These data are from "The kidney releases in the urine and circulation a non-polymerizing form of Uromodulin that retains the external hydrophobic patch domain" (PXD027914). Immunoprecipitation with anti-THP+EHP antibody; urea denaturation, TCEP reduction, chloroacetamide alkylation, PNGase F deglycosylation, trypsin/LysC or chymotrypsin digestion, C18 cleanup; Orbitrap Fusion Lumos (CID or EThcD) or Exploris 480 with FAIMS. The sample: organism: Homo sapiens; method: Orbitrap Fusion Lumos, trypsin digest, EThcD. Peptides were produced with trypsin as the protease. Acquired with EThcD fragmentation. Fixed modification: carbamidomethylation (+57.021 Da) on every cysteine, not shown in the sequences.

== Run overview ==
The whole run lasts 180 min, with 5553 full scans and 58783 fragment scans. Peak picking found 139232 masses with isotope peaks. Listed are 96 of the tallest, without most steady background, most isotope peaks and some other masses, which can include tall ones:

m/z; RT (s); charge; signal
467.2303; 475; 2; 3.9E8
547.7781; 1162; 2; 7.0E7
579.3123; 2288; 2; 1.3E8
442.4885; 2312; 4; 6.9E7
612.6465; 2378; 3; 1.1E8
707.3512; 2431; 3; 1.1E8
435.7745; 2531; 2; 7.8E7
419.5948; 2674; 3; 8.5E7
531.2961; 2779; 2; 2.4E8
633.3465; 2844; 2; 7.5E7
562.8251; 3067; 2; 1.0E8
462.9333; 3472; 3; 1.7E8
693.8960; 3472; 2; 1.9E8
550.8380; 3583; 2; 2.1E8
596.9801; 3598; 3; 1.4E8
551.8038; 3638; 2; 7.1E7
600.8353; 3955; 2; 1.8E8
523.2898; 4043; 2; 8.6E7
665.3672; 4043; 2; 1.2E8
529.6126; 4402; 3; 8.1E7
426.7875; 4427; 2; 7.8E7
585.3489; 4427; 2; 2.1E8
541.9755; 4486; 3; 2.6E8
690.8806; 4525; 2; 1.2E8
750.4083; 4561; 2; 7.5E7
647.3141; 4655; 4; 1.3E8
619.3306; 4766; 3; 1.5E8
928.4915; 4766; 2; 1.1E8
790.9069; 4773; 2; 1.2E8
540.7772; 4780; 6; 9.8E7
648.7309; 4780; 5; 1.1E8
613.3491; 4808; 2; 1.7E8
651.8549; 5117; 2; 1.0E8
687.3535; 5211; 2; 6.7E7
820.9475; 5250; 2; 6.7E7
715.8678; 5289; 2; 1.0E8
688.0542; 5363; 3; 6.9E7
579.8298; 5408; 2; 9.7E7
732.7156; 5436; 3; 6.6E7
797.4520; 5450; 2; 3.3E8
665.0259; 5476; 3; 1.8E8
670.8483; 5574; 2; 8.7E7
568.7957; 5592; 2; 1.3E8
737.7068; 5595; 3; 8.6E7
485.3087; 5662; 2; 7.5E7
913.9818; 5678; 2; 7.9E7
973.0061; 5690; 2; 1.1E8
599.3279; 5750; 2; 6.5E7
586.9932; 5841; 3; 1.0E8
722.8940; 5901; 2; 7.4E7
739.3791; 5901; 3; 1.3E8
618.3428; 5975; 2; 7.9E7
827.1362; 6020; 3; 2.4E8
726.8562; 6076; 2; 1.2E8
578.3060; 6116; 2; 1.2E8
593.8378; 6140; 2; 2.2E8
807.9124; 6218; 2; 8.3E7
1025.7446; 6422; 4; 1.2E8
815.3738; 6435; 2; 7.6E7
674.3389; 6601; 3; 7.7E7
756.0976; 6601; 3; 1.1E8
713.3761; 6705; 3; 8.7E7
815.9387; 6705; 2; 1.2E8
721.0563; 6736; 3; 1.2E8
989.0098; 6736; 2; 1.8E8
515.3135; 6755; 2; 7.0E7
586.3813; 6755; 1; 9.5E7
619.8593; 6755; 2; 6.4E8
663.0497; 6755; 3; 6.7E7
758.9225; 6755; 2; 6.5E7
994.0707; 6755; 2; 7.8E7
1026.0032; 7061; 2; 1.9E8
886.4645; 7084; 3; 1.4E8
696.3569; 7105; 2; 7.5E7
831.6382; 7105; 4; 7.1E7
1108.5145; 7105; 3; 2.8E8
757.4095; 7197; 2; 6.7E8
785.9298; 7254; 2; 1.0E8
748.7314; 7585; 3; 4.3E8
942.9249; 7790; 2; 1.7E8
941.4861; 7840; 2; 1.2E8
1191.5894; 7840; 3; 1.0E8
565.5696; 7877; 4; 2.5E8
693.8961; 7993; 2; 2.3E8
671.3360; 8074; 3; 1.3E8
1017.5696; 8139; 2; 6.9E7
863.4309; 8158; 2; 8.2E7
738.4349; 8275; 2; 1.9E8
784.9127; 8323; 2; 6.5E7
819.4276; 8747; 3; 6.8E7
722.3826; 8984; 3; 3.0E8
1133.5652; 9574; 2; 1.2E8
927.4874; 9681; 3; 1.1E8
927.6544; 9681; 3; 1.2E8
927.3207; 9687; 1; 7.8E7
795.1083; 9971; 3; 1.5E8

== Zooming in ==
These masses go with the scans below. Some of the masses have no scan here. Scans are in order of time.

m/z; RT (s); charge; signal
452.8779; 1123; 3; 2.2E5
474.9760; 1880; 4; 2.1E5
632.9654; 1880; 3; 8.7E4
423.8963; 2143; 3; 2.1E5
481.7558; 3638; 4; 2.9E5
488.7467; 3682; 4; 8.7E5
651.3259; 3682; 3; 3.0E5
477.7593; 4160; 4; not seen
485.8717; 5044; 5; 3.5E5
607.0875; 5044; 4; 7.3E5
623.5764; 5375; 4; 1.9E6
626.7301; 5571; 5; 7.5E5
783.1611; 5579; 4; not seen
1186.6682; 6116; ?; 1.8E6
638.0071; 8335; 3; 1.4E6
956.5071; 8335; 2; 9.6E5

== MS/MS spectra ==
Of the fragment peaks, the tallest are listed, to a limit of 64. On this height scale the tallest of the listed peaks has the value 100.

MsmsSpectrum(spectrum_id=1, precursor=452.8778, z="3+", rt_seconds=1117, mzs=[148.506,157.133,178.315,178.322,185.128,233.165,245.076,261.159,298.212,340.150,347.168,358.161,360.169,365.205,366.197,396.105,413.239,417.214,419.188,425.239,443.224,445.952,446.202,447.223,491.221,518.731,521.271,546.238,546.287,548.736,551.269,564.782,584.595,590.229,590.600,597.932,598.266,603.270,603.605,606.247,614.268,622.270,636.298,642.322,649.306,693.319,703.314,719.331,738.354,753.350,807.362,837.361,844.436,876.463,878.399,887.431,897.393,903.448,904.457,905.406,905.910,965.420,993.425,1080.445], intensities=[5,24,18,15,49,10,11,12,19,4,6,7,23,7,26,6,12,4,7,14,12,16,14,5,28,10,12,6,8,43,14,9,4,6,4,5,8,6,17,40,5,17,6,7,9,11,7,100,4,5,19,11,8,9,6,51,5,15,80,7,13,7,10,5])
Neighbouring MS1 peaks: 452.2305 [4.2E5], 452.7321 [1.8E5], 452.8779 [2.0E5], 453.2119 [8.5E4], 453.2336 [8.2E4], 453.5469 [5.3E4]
Fragment assignments: -
Proposed peptide: none found
Part of the spectrum fits: AILDGSGDR (2+), giving b2 185.128, b3 298.212, y3 347.168, b4 413.239, y5 491.221, y6 606.247, y7 719.331

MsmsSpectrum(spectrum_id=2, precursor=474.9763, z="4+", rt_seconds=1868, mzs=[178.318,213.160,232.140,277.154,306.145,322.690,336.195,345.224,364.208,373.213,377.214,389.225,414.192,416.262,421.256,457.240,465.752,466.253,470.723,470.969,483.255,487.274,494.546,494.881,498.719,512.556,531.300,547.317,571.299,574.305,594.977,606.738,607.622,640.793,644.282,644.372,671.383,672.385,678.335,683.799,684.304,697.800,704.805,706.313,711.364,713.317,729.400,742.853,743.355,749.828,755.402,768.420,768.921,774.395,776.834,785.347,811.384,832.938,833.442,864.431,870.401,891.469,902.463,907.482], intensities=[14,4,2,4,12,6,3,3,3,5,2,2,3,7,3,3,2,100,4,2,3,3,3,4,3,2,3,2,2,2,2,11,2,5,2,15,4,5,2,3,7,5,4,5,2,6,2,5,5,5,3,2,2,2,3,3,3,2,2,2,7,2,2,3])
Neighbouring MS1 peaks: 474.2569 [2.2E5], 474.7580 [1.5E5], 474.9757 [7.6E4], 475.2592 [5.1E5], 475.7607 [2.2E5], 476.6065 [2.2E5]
Fragment assignments:
416.262 y4
870.401 c16^2+
743.355 z14^2+ M+1
742.853 z14^2+
640.793 c11^2+
697.800 b12^2+
706.313 c12^2+
749.828 c13^2+
494.881 b13^3+ M+1
470.723 precursor-17^4+
785.347 c14^2+
494.546 b13^3+
414.192 c3
345.224 y3
498.719 c8^2+
776.834 b14^2+
811.384 z15^2+
487.274 z5
644.282 c5
678.335 z13^2+
902.463 z9
232.140 y2
Proposed peptide: MQHETQSHGINMSALGR, near certain
Probably mixed in: FGTPAVTTR (2+), giving b3 306.145, y3 377.214, y5 547.317, y6 644.372

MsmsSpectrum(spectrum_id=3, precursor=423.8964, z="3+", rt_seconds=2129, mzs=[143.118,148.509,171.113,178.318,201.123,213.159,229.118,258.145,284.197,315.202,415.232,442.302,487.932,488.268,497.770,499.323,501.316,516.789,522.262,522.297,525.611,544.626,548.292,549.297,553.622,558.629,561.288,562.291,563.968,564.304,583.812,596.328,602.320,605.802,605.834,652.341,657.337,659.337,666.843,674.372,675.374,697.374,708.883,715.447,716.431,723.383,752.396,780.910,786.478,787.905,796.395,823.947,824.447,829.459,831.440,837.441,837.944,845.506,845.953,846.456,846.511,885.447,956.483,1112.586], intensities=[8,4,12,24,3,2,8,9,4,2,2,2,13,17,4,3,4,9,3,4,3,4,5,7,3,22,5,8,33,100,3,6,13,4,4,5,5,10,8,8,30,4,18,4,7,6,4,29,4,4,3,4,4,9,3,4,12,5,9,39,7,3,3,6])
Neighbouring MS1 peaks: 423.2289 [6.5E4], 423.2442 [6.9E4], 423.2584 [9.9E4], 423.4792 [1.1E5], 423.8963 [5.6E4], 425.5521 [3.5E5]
Fragment assignments:
1112.586 c10
657.337 z5
522.262 z9^2+
956.483 z8
885.447 z7
499.323 c5
315.202 c3
Proposed peptide: LPSALDNRPMR, likely

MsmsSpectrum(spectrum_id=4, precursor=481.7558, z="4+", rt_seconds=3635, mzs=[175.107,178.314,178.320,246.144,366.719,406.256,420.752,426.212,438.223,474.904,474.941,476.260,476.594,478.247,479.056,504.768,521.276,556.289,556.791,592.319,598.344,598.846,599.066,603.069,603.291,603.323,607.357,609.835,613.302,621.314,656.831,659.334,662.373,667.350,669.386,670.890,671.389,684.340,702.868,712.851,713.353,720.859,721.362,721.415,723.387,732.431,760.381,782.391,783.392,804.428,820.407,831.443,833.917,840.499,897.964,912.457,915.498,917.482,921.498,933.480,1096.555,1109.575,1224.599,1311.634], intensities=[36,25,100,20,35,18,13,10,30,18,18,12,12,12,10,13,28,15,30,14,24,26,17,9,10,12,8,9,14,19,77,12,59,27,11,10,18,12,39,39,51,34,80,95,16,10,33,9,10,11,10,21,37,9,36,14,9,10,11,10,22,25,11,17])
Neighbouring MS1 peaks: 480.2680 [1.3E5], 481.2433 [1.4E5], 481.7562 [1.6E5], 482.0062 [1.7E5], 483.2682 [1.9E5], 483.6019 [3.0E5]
Fragment assignments:
702.868 c13^2+
833.917 c15^2+
897.964 c16^2+
760.381 c14^2+
667.350 c12^2+
831.443 z15^2+
406.256 z3
592.319 z5
504.768 c9^2+
921.498 c8
917.482 z8
609.835 c11^2+
915.498 y8-18
Proposed peptide: VM[Oxidation]RPFVTGSIPDADFKK, near certain

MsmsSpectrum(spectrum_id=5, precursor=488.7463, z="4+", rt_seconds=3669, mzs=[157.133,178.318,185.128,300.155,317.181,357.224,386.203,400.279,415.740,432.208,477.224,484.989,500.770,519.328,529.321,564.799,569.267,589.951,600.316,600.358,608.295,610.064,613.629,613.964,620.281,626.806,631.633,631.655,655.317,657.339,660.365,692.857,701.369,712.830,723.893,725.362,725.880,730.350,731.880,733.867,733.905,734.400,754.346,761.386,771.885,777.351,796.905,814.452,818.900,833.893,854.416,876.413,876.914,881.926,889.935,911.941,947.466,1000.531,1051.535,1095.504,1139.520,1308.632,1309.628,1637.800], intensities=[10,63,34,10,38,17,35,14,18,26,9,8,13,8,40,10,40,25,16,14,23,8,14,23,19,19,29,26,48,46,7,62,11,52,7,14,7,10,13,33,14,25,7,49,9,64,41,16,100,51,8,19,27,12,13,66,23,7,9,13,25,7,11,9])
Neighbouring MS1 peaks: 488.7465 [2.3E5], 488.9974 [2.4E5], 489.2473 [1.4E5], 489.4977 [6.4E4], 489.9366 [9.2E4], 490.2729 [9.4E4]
Fragment assignments:
818.900 z14^2+
911.941 c16^2+
777.351 c14^2+
692.857 z12^2+
712.830 c13^2+
833.893 c15^2+
761.386 z13^2+
655.317 c12^2+
657.339 z11^2+
569.267 c5
529.321 z4
317.181 c3
185.128 b2
876.914 z15^2+ M+1
432.208 c4
1139.520 c10
589.951 y15^3+
613.964 y16^3+ M+1
608.295 c16^3+
876.413 z15^2+
626.806 c11^2+
415.740 y7^2+
600.316 z10^2+
814.452 z7
613.629 y16^3+
400.279 z3
500.770 z8^2+
1309.628 c12
701.369 z6
157.133 a2
300.155 b3
564.799 z9^2+
477.224 c9^2+
1637.800 z14+1
660.365 y5
1000.531 z8
754.346 c7
Proposed peptide: LADDHANAQWLGDELRK, near certain

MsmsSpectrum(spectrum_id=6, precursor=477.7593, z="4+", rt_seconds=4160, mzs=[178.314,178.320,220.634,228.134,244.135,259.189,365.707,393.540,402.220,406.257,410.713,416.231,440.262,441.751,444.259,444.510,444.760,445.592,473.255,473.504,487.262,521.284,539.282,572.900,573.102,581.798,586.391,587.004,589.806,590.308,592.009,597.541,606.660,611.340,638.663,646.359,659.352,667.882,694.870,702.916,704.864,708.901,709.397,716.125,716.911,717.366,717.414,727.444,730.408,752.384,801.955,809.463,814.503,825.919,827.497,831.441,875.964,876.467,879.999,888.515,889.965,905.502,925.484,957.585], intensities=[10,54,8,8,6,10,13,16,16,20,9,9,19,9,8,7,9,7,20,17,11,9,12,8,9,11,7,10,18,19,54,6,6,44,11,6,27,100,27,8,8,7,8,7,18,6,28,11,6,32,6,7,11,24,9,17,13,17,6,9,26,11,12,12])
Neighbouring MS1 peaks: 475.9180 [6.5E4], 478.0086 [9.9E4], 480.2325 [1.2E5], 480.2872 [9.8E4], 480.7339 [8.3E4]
Against scan 4, this peptide measures about 15.99 Da lighter. The peaks in common include scan 4's z3. Moved by the same mass, divided by the ion's charge: scan 4's c8 to 905.502, c12^2+ to 659.352, c13^2+ to 694.870, c14^2+ to 752.384, c15^2+ to 825.919.
Fragment assignments:
752.384 c14^2+
659.352 c12^2+
694.870 c13^2+
889.965 c16^2+
825.919 c15^2+
473.255 precursor-18^4+
406.257 z3
590.308 y11^2+ M+1
589.806 y11^2+
473.504 precursor-17^4+
393.540 y11^3+
365.707 b6^2+
539.282 y10^2+
581.798 z11^2+
905.502 c8
259.189 z2
410.713 y7^2+
416.231 b7^2+
521.284 z4
704.864 z13^2+
730.408 b6
Proposed peptide: VMRPFVTGSIPDADFKK, near certain

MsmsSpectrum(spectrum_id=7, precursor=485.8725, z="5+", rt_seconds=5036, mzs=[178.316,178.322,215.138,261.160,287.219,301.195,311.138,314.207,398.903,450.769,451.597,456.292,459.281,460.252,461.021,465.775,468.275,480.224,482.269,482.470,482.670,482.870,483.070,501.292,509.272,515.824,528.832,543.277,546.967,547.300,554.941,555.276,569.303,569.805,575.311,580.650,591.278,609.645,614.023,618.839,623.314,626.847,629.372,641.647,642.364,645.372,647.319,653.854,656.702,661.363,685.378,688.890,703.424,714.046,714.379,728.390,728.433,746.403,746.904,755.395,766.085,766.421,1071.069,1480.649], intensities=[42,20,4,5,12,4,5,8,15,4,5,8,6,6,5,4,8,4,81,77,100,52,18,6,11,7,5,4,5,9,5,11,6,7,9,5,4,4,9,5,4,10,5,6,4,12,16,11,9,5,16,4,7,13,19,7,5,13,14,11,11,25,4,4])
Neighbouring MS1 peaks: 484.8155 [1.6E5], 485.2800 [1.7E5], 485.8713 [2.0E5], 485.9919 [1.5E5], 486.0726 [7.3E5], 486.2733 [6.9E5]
Fragment assignments:
482.670 precursor-17^5+ M+1
482.269 precursor-18^5+
482.470 precursor-17^5+
482.870 precursor-17^5+ M+2
766.421 c20^3+ M+1
714.379 z19^3+ M+1
483.070 precursor-17^5+ M+3
685.378 c18^3+
746.904 c13^2+ M+1
746.403 c13^2+
714.046 z19^3+
287.219 c2
645.372 c11^2+
766.085 c20^3+
509.272 y13^3+
755.395 z13^2+
626.847 y11^2+
547.300 y14^3+ M+1
575.311 z15^3+
468.275 z8^2+
515.824 c9^2+
728.390 c19^3+
703.424 c6
569.805 z10^2+ M+1
459.281 c8^2+
569.303 z10^2+
460.252 z4
629.372 b5
618.839 z11^2+
546.967 y14^3+
580.650 y15^3+
215.138 internal-TL
450.769 b8^2+
688.890 c12^2+
Proposed peptide: LRVPYGTLLCVSDKPLHSEIK, near certain

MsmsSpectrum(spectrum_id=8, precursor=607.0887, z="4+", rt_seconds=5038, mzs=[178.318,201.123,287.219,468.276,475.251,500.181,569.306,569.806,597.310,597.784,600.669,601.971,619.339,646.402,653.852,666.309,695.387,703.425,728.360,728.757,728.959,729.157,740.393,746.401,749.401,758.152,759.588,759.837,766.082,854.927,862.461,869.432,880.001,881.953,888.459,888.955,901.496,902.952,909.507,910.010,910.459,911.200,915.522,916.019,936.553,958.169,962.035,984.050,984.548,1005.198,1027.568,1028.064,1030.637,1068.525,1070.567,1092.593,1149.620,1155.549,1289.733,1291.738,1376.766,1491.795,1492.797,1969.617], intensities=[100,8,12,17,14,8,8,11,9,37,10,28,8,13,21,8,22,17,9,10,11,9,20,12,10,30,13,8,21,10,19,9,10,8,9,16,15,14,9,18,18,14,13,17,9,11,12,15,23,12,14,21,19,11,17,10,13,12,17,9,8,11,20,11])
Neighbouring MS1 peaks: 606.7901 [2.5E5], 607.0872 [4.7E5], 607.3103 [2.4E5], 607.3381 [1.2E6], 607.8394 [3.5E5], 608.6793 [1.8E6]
The same neutral mass as scan 7, in a different charge state and at about the same time. Recurring here: scan 7's c2, c6, c13^2+, c20^3+, z8^2+ and z10^2+.
Fragment assignments:
984.548 c17^2+ M+1
766.082 c20^3+
1028.064 c18^2+ M+1
862.461 z15^2+
1030.637 c9
1070.567 z19^2+
468.276 z8^2+
703.425 c6
916.019 c16^2+ M+1
1289.733 c11
984.050 c17^2+
1027.568 c18^2+
646.402 c5
915.522 c16^2+
746.401 c13^2+
287.219 c2
569.806 z10^2+ M+1
1491.795 c13
936.553 z8+1
597.310 z5
569.306 z10^2+
1376.766 c12
Proposed peptide: LRVPYGTLLCVSDKPLHSEIK, near certain

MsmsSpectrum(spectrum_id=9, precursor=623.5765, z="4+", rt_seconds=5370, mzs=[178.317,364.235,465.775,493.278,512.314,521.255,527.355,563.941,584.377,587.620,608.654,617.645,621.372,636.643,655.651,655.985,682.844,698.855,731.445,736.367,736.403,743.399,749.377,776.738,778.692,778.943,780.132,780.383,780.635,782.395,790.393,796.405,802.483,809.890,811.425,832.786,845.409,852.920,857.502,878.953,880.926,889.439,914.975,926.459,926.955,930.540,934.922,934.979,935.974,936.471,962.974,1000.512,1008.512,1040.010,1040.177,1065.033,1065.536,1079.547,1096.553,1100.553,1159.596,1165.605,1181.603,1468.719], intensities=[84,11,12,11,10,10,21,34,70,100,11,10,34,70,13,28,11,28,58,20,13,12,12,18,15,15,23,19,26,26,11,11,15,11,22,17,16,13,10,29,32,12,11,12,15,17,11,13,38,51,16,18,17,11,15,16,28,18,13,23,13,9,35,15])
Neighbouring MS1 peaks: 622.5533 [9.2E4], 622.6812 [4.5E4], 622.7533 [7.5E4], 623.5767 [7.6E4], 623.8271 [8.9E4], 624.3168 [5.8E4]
Fragment assignments:
587.620 b18^3+
636.643 b19^3+
584.377 y6
731.445 y7
936.471 z20^2+
1181.603 c24^2+
621.372 c5
563.941 b17^3+
880.926 b18^2+
878.953 z19^2+
1065.536 z22^2+ M+1
655.985 b20^3+ M+1
782.395 b24^3+
1100.553 z23^2+
527.355 y5
776.738 z24^3+
1000.512 z21^2+
1079.547 c10
1008.512 c9
930.540 y10
1065.033 z22^2+
845.409 b17^2+
962.974 c19^2+
802.483 y8
736.403 c6
655.651 b20^3+
1096.553 c22^2+
465.775 y10^2+
889.439 c18^2+
749.377 b23^3+
809.890 b16^2+
682.844 c13^2+
364.235 c3
1040.010 c21^2+
493.278 c4
857.502 z9
521.255 b15^3+
Proposed peptide: FKAEKDNASADIGDVGAAFGPIAVK, near certain

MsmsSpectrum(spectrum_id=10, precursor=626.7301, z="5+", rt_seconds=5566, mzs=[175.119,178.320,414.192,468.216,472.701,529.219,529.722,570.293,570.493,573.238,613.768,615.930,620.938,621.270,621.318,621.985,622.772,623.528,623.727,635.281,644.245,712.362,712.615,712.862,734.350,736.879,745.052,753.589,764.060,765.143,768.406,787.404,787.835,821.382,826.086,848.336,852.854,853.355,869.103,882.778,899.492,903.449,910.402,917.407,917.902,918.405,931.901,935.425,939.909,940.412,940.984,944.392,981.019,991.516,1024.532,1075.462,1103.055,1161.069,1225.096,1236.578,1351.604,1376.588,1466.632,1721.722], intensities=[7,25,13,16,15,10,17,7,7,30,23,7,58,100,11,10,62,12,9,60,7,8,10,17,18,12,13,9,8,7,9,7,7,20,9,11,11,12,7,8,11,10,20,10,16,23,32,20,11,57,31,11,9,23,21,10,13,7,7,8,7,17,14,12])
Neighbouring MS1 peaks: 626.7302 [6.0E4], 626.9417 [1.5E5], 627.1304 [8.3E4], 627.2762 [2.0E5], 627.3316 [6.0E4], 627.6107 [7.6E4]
Fragment assignments:
991.516 c29^3+
1103.055 c22^2+
899.492 c10
981.019 c20^2+
882.778 z25^3+
787.404 z22^3+
175.119 y1
Proposed peptide: LGLPSTANAGGVHNLFVTHGDEDQAALLRR, toss-up
Probably mixed in: QHMDDFGLNSVDDVMR (3+), giving y5 635.281, y6 734.350, y7 821.382, y8 935.425, b8 944.392

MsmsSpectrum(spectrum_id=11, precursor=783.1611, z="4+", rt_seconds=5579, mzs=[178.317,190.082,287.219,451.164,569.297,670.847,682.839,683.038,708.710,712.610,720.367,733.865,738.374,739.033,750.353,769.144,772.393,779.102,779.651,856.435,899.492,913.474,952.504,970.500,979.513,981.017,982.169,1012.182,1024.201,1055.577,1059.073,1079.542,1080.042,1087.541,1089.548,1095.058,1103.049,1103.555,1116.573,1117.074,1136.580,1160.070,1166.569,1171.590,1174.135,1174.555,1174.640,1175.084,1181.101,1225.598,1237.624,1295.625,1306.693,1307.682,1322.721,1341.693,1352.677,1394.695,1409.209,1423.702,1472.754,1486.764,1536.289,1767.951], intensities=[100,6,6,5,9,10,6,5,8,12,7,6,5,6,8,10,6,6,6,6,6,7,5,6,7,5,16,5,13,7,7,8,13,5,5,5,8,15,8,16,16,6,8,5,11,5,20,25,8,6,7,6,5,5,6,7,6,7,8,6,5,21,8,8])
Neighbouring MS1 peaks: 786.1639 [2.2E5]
Fragment assignments:
1486.764 c29^2+
1117.074 z20^2+ M+1
1103.555 c22^2+ M+1
1116.573 z20^2+
1103.049 c22^2+
1055.577 c12
1237.624 z23^2+
856.435 z15^2+
899.492 c10
1295.625 c26^2+
1423.702 y27^2+
682.839 z12^2+
981.017 c20^2+
1306.693 c14
952.504 c19^2+
1087.541 y19-17^2+
Proposed peptide: LGLPSTANAGGVHNLFVTHGDEDQAALLRR, very likely

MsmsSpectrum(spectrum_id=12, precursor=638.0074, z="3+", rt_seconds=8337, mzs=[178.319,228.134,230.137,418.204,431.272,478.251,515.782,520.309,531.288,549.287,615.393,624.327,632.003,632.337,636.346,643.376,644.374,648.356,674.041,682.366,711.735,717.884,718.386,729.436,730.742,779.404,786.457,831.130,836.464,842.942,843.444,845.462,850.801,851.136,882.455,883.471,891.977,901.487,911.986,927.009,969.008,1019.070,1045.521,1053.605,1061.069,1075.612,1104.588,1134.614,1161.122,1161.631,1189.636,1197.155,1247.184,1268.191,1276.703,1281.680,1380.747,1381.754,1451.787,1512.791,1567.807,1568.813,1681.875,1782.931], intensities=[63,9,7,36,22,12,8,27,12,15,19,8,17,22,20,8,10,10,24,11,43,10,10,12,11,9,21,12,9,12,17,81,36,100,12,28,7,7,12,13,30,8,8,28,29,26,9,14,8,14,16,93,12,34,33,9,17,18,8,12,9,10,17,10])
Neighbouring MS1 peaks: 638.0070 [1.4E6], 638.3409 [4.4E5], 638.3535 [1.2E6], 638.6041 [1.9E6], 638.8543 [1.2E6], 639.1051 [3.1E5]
Fragment assignments:
632.337 z6
1381.754 c13 M+1
1380.747 c13
1681.875 c16
843.444 y16^2+ M+1
632.003 precursor-18^3+
549.287 y5
1134.614 c11
842.942 y16^2+
882.455 y8
478.251 y4
1568.813 z15+1
648.356 y6
1782.931 c17
1567.807 z15
1281.680 c12
228.134 b2
779.404 z7
1451.787 c14
643.376 c6
1045.521 y9
Proposed peptide: NLTLPSGALYSFVATETK, very likely
Probably mixed in: RGLSLANGRPDLQASLWALIGDAR (4+), giving y4 418.204, y5 531.288, y6 644.374, y8 901.487

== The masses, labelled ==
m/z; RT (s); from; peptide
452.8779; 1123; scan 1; unknown
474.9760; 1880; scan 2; MQHETQSHGINMSALGR
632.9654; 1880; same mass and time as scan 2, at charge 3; MQHETQSHGINMSALGR
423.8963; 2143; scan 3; LPSALDNRPMR (uncertain)
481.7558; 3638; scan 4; VM[Oxidation]RPFVTGSIPDADFKK
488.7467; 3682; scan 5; LADDHANAQWLGDELRK
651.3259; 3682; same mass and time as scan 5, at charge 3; LADDHANAQWLGDELRK
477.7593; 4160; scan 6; VMRPFVTGSIPDADFKK
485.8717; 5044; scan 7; LRVPYGTLLCVSDKPLHSEIK
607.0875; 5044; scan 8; LRVPYGTLLCVSDKPLHSEIK
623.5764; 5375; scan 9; FKAEKDNASADIGDVGAAFGPIAVK
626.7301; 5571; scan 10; LGLPSTANAGGVHNLFVTHGDEDQAALLRR (uncertain)
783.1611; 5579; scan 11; LGLPSTANAGGVHNLFVTHGDEDQAALLRR
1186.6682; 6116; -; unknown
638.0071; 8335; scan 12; NLTLPSGALYSFVATETK
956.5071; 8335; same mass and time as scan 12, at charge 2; NLTLPSGALYSFVATETK